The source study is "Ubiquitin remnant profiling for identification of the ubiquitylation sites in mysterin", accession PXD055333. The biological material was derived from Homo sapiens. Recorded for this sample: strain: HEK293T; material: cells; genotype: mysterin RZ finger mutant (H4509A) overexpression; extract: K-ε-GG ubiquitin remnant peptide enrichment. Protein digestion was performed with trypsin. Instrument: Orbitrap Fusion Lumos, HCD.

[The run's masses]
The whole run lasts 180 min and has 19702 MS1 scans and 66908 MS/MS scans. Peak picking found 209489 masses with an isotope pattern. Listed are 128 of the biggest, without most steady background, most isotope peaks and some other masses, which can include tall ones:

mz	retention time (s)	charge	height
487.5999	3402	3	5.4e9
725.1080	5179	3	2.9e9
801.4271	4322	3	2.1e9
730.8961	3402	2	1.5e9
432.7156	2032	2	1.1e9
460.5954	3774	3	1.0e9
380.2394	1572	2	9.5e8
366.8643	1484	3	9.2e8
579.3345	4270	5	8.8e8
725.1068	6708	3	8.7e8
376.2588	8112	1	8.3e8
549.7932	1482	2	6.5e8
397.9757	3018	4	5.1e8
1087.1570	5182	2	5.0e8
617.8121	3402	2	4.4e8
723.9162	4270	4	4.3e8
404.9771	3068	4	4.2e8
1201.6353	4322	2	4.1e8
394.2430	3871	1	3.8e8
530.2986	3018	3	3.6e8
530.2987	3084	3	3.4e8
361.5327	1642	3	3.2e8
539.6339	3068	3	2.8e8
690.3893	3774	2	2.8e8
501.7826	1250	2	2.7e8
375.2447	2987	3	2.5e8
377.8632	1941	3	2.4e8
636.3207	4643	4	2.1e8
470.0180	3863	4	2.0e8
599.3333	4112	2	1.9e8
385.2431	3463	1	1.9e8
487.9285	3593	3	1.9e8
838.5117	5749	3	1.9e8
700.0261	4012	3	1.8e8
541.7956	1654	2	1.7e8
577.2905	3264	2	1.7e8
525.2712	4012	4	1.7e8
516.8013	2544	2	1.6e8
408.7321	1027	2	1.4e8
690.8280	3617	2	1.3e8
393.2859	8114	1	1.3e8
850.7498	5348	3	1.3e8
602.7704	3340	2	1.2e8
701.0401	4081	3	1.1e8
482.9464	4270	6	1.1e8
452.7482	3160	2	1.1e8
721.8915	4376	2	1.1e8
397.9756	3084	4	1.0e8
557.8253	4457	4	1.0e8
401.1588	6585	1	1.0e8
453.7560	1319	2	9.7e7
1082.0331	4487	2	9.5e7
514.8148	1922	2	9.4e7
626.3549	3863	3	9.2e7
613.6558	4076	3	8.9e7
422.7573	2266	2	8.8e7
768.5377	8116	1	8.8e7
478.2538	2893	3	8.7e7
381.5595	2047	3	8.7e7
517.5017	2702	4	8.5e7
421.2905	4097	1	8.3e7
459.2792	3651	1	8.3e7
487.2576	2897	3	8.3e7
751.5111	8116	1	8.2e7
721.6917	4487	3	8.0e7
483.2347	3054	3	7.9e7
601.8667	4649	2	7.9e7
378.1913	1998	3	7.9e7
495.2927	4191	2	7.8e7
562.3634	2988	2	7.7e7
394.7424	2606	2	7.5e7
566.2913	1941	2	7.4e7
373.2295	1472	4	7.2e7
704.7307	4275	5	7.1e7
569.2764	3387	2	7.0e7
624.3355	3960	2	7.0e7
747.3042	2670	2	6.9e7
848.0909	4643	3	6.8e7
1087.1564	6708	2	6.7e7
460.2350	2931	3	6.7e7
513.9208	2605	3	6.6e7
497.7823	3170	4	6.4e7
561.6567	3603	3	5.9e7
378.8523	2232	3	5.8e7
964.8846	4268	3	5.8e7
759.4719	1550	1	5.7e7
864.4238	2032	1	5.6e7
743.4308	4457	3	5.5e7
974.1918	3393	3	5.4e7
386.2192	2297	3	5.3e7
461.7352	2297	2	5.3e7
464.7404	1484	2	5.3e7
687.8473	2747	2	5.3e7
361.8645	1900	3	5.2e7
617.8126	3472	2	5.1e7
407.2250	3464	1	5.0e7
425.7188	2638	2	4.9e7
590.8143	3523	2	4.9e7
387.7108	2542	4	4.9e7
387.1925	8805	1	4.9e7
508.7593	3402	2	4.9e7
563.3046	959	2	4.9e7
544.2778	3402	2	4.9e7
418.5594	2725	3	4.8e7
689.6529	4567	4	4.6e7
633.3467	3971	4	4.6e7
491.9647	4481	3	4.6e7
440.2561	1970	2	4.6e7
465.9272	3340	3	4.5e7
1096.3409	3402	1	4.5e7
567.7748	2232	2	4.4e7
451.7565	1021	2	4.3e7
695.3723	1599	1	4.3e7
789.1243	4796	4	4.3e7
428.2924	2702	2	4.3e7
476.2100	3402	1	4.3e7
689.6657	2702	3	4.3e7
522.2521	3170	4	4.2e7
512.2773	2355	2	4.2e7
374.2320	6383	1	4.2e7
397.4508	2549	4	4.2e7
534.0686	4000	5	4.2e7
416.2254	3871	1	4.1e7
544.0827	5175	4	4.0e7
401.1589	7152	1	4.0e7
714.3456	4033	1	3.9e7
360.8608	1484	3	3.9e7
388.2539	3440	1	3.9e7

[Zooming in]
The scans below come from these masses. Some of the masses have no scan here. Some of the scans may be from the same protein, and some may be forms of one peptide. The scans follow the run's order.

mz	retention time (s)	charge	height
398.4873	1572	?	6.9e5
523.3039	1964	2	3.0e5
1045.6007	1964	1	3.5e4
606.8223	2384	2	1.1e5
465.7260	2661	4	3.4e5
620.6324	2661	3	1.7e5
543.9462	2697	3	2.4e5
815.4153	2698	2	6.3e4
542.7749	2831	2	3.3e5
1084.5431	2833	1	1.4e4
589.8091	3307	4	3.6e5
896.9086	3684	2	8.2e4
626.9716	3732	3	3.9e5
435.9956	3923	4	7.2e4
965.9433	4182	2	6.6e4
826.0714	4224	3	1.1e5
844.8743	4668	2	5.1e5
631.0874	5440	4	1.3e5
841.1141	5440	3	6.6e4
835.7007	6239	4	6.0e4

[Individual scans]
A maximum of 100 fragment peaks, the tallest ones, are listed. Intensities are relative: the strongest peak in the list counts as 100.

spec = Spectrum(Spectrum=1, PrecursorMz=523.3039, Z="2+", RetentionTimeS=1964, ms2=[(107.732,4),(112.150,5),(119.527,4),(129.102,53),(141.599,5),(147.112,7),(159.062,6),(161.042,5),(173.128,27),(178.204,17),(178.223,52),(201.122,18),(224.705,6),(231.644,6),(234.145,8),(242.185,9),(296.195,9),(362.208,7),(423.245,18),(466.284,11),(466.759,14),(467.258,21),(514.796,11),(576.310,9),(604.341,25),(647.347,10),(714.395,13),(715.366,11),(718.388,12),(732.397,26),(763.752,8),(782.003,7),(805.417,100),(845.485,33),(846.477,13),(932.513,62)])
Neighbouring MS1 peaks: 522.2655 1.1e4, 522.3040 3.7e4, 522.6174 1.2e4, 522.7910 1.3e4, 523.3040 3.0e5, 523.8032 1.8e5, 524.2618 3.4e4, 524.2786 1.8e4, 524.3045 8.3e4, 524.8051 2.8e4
Fragment matches:
147.112,y1 +K
234.145,y2 +S
362.208,y3 +Q
604.341,y4 +K(+114.04)
732.397,y5 +Q
845.485,y6 +L
423.245,y6++
932.513,y7 +S
466.759,y7++
201.122,b2 +IS
129.102,y1-H2O
714.395,y5-H2O
715.366,y5-NH3
296.195,b3-H2O
173.128,a2
514.796,p-NH3++
Proposed sequence: ISLQK(+114.04)QSK
Estimated probability: 99%
Runners-up: none in contention
Source protein: Palmitoyltransferase ZDHHC13 (ZDHHC13, Q8IUH4)

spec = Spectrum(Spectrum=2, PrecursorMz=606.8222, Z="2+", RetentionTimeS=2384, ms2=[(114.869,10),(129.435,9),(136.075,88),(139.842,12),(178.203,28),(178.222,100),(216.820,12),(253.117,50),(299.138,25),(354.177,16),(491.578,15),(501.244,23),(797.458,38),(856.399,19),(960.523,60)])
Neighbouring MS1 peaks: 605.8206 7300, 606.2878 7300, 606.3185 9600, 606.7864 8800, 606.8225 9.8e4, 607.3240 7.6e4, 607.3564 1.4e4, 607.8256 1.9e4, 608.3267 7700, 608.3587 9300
Fragment matches:
253.117,y2 +YA
797.458,b6
960.523,b7 +Y
136.075,imm Y
Proposed sequence: KK(+114.04)ANLQYYA
Estimated probability: 50%
Runners-up: K(+114.04)KANLQYYA, probability 35%
The fragments leave the site open.
Source protein: 26S proteasome regulatory subunit 6A (PSMC3, P17980)

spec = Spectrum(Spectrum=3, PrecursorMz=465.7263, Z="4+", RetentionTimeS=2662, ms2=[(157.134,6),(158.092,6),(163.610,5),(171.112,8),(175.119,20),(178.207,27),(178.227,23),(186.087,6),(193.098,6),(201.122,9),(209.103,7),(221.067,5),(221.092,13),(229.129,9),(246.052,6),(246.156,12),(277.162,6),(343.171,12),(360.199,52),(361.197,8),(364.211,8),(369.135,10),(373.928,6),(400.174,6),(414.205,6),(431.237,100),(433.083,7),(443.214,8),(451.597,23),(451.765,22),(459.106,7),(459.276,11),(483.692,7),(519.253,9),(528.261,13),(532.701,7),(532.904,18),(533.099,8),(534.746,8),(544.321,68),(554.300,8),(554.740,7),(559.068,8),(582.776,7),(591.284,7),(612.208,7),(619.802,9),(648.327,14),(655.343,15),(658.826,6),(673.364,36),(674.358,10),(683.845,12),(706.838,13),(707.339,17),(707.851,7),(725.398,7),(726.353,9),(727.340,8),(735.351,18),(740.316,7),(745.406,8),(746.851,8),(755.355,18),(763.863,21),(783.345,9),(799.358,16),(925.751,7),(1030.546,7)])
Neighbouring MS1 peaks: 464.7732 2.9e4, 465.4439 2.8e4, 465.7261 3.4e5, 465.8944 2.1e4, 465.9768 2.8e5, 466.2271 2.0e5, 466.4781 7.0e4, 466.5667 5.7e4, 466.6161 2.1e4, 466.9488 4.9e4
Fragment matches:
175.119,y1 +R
246.156,y2 +A
360.199,y3 +N
431.237,y4 +A
544.321,y5 +L
673.364,y6 +E
648.327,y10++
683.845,y11++ +A
763.863,y12++ +C(+57.02)
221.092,b2 +YG
158.092,y1-NH3
229.129,y2-NH3
343.171,y3-NH3
414.205,y4-NH3
755.355,y12-NH3++
799.358,b13-NH3++
193.098,a2
171.112,int. GI
186.087,int. AN
209.103,int. AH
369.135,int. C(+57.02)AH
Proposed sequence: YGIC(+57.02)AHENK(+114.04)ELANAR
Estimated probability: 99%
Runners-up: none in contention
Source protein: Palmitoyltransferase ZDHHC13 (ZDHHC13, Q8IUH4)

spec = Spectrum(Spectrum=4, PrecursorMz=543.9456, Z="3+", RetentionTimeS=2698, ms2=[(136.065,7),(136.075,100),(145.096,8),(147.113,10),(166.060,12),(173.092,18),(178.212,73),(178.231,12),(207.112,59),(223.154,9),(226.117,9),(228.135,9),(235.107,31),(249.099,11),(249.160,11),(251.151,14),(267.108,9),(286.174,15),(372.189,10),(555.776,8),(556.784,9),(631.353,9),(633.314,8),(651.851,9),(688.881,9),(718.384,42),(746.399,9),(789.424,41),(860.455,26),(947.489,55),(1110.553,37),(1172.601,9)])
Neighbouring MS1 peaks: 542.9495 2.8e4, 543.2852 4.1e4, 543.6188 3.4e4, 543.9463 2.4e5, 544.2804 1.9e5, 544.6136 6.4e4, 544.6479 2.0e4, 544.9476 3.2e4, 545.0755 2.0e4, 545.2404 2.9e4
Fragment matches:
147.113,y1 +K
631.353,y4 +K(+114.04)QN
718.384,y5 +S
789.424,y6 +A
860.455,y7 +A
947.489,y8 +S
1110.553,y9 +Y
555.776,y9++
235.107,b2 +YA
372.189,y3-NH3
207.112,a2
145.096,int. AT-CO
173.092,int. AT
286.174,int. TAL
136.075,imm Y
Proposed sequence: YATALYSAASK(+114.04)QNK
Estimated probability: 99%
Runners-up: none in contention
Source protein: ATP synthase peripheral stalk subunit OSCP, mitochondrial (ATP5PO, P48047)

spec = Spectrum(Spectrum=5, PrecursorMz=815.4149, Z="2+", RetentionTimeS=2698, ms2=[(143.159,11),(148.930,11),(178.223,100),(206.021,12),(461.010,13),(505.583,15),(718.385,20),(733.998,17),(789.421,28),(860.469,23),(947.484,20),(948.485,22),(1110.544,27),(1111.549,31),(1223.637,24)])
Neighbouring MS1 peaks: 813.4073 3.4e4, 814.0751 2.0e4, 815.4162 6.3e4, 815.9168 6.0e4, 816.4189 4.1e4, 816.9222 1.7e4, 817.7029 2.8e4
The same neutral mass as scan 4, in a different charge state and at about the same time. Shared peaks include that scan's y5, y6, y7, y8 and y9.
Fragment matches:
718.385,y5
789.421,y6 +A
860.469,y7 +A
947.484,y8 +S
1110.544,y9 +Y
1223.637,y10 +L
948.485,y8 M+1
1111.549,y9 M+1
Proposed sequence: YATALYSAASK(+114.04)QNK
Estimated probability: 80%
Runners-up: YATALYSAASKQNK(+114.04), probability 10%
The fragments leave the site open.
Source protein: ATP synthase peripheral stalk subunit OSCP, mitochondrial (ATP5PO, P48047)

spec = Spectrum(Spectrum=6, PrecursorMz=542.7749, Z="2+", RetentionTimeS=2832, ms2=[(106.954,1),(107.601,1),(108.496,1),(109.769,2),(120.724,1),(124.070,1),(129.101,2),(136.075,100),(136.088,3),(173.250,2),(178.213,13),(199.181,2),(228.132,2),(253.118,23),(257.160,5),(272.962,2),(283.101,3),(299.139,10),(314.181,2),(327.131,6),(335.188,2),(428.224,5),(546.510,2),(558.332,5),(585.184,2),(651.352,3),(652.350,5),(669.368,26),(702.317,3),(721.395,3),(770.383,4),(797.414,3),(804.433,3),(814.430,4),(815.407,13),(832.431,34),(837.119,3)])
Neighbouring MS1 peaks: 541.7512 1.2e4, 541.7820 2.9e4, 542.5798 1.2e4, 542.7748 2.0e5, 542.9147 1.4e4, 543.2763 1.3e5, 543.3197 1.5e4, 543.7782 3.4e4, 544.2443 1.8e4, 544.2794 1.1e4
Fragment matches:
253.118,y2 +YA
314.181,b2 +K(+114.04)A
428.224,b3 +N
669.368,b5 +LQ
335.188,b5++
832.431,b6 +Y
651.352,b5-H2O
815.407,b6-NH3
804.433,a6
228.132,int. NL
299.139,int. YY-CO
327.131,int. YY
136.075,imm Y
Proposed sequence: K(+114.04)ANLQYYA
Estimated probability: 98%
Runners-up: none in contention
Source protein: 26S proteasome regulatory subunit 6A (PSMC3, P17980)

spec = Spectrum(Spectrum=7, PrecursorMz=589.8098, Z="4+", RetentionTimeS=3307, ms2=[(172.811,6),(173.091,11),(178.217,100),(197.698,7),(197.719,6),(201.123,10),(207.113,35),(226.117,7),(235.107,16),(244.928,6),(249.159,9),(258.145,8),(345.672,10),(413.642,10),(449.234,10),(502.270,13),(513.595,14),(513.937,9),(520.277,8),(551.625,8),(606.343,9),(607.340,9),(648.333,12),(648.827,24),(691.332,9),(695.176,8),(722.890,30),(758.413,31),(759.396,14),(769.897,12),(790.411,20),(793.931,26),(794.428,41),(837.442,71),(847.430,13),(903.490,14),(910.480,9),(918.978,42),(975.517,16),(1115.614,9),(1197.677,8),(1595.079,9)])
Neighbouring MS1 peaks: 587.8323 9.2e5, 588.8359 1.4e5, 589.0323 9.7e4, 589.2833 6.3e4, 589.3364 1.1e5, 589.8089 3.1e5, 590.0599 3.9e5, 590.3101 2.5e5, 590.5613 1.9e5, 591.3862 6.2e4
Fragment matches:
1115.614,y9
722.890,y11++ +SK(+114.04)
758.413,y12++ +A
793.931,y13++ +A
837.442,y14++ +S
918.978,y15++ +Y
975.517,y16++ +L
235.107,b2 +YA
520.277,b5 +TAL
258.145,y2-H2O
502.270,b5-H2O
207.113,a2
173.091,int. AT
794.428,y13++ M+1
Proposed sequence: YATALYSAASK(+114.04)QNKLEQVEK
Estimated probability: 80%
Runners-up: YATALYSAASKQNK(+114.04)LEQVEK, probability 10%
The fragments leave the site open.
Source protein: ATP synthase peripheral stalk subunit OSCP, mitochondrial (ATP5PO, P48047)

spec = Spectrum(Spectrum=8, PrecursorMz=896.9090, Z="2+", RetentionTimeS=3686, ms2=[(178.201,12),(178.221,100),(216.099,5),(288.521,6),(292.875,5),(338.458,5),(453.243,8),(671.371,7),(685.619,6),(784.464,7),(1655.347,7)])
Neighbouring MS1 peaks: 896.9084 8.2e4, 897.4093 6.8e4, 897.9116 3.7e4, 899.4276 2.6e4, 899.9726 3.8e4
Fragment matches:
671.371,b5
784.464,b6 +I
216.099,y2-H2O
Proposed sequence: DTK(+114.04)VLIEDTDDEANT
Estimated probability: 60%
Runners-up: other, probability 40%
Source protein: Solute carrier family 53 member 1 (XPR1, Q9UBH6), if the peptide is right

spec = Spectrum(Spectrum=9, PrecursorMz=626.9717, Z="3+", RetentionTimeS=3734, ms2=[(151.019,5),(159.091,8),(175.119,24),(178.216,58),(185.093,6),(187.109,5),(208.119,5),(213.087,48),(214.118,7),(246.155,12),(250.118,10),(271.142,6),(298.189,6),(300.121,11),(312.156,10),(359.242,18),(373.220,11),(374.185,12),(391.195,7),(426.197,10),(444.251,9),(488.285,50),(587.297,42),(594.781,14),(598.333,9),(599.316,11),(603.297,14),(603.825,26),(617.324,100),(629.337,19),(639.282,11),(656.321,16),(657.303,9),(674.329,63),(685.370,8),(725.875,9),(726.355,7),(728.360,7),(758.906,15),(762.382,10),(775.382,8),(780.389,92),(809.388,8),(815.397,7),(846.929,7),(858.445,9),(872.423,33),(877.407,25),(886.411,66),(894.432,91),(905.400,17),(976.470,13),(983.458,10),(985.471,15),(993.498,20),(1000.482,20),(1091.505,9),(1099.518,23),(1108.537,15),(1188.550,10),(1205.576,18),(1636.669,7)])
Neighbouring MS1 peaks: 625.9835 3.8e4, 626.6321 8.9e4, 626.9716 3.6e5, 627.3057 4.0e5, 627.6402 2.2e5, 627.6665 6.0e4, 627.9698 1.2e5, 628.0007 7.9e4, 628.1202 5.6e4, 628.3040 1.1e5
Fragment matches:
175.119,y1 +R
246.155,y2 +A
359.242,y3 +L
488.285,y4 +E
617.324,y5 +E
780.389,y6 +Y
894.432,y7 +N
993.498,y8 +V
1108.537,y9 +D
1205.576,y10 +P
603.297,y10++
374.185,b2 +K(+114.04)M
587.297,b4 +NV
674.329,b5 +S
886.411,b7 +PD
985.471,b8 +V
1099.518,b9 +N
599.316,y5-H2O
762.382,y6-H2O
877.407,y7-NH3
976.470,y8-NH3
1091.505,y9-NH3
1188.550,y10-NH3
594.781,y10-NH3++
656.321,b5-H2O
657.303,b5-NH3
185.093,int. SP
187.109,int. VS
213.087,int. PD
214.118,int. NV
300.121,int. SPD
312.156,int. PDV
426.197,int. PDVN
Proposed sequence: K(+114.04)MNVSPDVNYEELAR
Estimated probability: 99%
Runners-up: none in contention
Source protein: 26S proteasome regulatory subunit 6A (PSMC3, P17980)

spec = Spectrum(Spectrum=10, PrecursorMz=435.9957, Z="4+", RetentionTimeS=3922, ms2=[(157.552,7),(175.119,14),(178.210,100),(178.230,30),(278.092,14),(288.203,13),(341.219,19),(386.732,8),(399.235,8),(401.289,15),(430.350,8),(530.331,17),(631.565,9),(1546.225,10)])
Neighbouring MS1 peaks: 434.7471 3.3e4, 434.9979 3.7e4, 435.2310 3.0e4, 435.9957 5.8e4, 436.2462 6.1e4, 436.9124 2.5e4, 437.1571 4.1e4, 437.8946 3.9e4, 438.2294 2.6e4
Fragment matches:
175.119,y1 +R
288.203,y2 +L
401.289,y3 +L
530.331,y4 +E
Proposed sequence: QNKLEQVEK(+114.04)ELLR
Estimated probability: 75%
Runners-up: QNK(+114.04)LEQVEKELLR, probability 15%
The fragments leave the site open.
Source protein: ATP synthase peripheral stalk subunit OSCP, mitochondrial (ATP5PO, P48047)

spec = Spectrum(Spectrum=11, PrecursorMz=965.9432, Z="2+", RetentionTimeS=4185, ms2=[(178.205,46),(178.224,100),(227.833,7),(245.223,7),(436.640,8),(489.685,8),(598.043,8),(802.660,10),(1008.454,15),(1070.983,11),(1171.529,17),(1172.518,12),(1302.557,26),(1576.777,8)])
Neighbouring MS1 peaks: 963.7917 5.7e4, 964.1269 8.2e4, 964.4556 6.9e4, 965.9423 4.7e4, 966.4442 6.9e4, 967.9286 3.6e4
Fragment matches:
1008.454,y8
1171.529,y9 +Y
1302.557,y10 +M
Proposed sequence: K(+114.04)GTDIMYTGTLDC(+57.02)WR
Estimated probability: 60%
Runners-up: other, probability 40%
Source protein: ADP/ATP translocase 2 (SLC25A5, P05141), if the peptide is right

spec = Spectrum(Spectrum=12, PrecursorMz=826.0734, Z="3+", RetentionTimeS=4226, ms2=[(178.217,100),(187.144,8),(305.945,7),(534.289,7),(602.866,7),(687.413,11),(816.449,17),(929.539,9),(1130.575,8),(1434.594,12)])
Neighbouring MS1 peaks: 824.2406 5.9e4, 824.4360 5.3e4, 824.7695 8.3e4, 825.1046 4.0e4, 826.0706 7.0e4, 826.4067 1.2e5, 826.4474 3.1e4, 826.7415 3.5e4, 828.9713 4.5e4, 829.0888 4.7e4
Fragment matches:
687.413,y5
816.449,y6 +E
929.539,y7 +L
1434.594,b13
Proposed sequence: GATELTHEDYMEGILEVQAK(+114.04)K
Estimated probability: 55%
Runners-up: other, probability 45%
Source protein: 26S proteasome regulatory subunit 6A (PSMC3, P17980), if the peptide is right

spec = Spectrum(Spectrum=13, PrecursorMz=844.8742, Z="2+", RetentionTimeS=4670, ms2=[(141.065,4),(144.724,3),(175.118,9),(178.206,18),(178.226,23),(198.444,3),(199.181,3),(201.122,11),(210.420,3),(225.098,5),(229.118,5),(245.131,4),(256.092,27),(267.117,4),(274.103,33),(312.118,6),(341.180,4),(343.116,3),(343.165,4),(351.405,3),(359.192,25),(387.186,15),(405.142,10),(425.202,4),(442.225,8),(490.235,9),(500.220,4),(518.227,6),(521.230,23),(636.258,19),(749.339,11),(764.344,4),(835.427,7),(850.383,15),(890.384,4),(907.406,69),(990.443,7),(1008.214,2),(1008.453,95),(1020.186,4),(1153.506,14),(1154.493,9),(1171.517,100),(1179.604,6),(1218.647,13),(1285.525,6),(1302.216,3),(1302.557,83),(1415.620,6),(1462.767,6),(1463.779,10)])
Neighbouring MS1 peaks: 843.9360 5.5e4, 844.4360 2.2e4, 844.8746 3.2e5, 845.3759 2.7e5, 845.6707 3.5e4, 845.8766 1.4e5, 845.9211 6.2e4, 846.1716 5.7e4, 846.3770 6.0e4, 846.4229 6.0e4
Fragment matches:
175.118,y1 +R
521.230,y3 +C(+57.02)W
636.258,y4 +D
749.339,y5 +L
850.383,y6 +T
907.406,y7 +G
1008.453,y8 +T
1171.517,y9 +Y
1302.557,y10 +M
274.103,b3 +GTD
387.186,b4 +I
518.227,b5 +M
890.384,y7-NH3
990.443,y8-H2O
1153.506,y9-H2O
1154.493,y9-NH3
1285.525,y10-NH3
141.065,b2-H2O
256.092,b3-H2O
500.220,b5-H2O
359.192,a4
490.235,a5
201.122,int. DI-CO
229.118,int. DI
245.131,int. IM
Proposed sequence: GTDIMYTGTLDC(+57.02)WR
Estimated probability: 99%
Runners-up: none in contention
Source protein: ADP/ATP translocase 2 (SLC25A5, P05141)

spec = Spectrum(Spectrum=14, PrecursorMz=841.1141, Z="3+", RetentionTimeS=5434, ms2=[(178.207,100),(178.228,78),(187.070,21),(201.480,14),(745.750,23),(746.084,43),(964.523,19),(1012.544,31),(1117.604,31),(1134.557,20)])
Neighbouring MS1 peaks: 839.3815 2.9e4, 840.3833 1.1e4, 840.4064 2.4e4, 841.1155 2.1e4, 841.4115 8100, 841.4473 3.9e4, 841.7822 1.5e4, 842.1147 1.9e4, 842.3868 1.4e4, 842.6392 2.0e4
Fragment matches:
1012.544,y16++
1117.604,y18++ +PL
187.070,b2 +GE
Proposed sequence: GETPLDMALQNK(+114.04)NQLIIHMLK
Estimated probability: 55%
Runners-up: GETPLDMALQNKNQLIIHMLK(+114.04), probability 5%; other, probability 40%
The fragments leave the site open.
Source protein: Palmitoyltransferase ZDHHC13 (ZDHHC13, Q8IUH4), if the peptide is right

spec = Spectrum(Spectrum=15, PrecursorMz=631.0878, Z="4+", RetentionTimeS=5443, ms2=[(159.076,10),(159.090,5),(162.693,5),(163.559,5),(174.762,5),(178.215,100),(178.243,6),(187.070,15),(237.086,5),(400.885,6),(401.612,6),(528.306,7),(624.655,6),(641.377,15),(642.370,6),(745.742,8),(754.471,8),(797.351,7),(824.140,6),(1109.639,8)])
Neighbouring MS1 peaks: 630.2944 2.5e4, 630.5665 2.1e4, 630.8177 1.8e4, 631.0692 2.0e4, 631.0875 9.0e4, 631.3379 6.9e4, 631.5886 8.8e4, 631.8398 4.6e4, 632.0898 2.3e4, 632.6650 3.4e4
Fragment matches:
528.306,y4
641.377,y5 +I
754.471,y6 +I
1109.639,y9 +NQL
187.070,b2 +GE
797.351,b8-H2O
159.076,a2
Proposed sequence: GETPLDMALQNK(+114.04)NQLIIHMLK
Estimated probability: 90%
Runners-up: none in contention
Source protein: Palmitoyltransferase ZDHHC13 (ZDHHC13, Q8IUH4)

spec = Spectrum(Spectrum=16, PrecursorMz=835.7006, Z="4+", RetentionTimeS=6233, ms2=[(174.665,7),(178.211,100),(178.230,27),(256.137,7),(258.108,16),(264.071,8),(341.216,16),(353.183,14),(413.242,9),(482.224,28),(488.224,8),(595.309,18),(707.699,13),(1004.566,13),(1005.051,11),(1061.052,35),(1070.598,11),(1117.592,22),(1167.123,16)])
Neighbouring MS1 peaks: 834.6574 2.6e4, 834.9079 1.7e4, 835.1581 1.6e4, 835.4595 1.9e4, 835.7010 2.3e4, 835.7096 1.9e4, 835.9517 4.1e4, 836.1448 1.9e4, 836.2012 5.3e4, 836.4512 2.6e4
Fragment matches:
341.216,y3 +PPK
1061.052,y17++
707.699,y17+++
1117.592,y18++ +L
1167.123,y19++ +V
353.183,b3 +(-17.03)-QIQ
482.224,b4 +E
595.309,b5 +L
258.108,int. QE
413.242,int. LVEA
Proposed sequence: (-17.03)-QIQELVEAIVLPMNHK(+114.04)EKFENLGIQPPK
Estimated probability: 45%
Runners-up: (-17.03)-QIQELVEAIVLPMNHKEK(+114.04)FENLGIQPPK, probability 40%
The fragments leave the site open.
Source protein: 26S proteasome regulatory subunit 6A (PSMC3, P17980)

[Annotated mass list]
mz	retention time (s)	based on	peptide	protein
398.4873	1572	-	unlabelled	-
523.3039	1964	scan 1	ISLQK(+114.04)QSK	ZDHHC13
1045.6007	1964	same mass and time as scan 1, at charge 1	ISLQK(+114.04)QSK	ZDHHC13
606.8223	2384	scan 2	KK(+114.04)ANLQYYA (site uncertain)	PSMC3
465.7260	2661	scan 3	YGIC(+57.02)AHENK(+114.04)ELANAR	ZDHHC13
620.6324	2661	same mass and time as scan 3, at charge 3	YGIC(+57.02)AHENK(+114.04)ELANAR	ZDHHC13
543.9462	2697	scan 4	YATALYSAASK(+114.04)QNK	ATP5PO
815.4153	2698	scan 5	YATALYSAASK(+114.04)QNK (site uncertain)	ATP5PO
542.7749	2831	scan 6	K(+114.04)ANLQYYA	PSMC3
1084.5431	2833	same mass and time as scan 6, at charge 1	K(+114.04)ANLQYYA	PSMC3
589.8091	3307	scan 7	YATALYSAASK(+114.04)QNKLEQVEK (site uncertain)	ATP5PO
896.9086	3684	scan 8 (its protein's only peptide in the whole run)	DTK(+114.04)VLIEDTDDEANT (uncertain)	XPR1, if the peptide is right (rests on one peptide)
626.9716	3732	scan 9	K(+114.04)MNVSPDVNYEELAR	PSMC3
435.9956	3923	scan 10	QNKLEQVEK(+114.04)ELLR (site uncertain)	ATP5PO
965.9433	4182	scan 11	K(+114.04)GTDIMYTGTLDC(+57.02)WR (uncertain)	SLC25A5, if the peptide is right
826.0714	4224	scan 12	GATELTHEDYMEGILEVQAK(+114.04)K (uncertain)	PSMC3, if the peptide is right
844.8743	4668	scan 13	GTDIMYTGTLDC(+57.02)WR	SLC25A5
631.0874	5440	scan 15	GETPLDMALQNK(+114.04)NQLIIHMLK	ZDHHC13
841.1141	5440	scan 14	GETPLDMALQNK(+114.04)NQLIIHMLK (uncertain)	ZDHHC13, if the peptide is right
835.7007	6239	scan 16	(-17.03)-QIQELVEAIVLPMNHK(+114.04)EKFENLGIQPPK (site uncertain)	PSMC3

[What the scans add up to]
- Scans 1, 3 and 15: 3 peptides of Palmitoyltransferase ZDHHC13 (ZDHHC13, Q8IUH4). These scans cover residues 25-39, 250-270 and 556-563 of its 622 residues. Scan 14 may belong here too.
- Scans 2, 6, 9 and 16: 4 peptides of 26S proteasome regulatory subunit 6A (PSMC3, P17980). These scans cover residues 194-221, 372-386 and 431-439 of its 439 residues. Scan 12 may belong here too.
- Scans 4, 5, 7 and 10: 3 peptides of ATP synthase peripheral stalk subunit OSCP, mitochondrial (ATP5PO, P48047). These scans cover residues 41-64 of its 213 residues.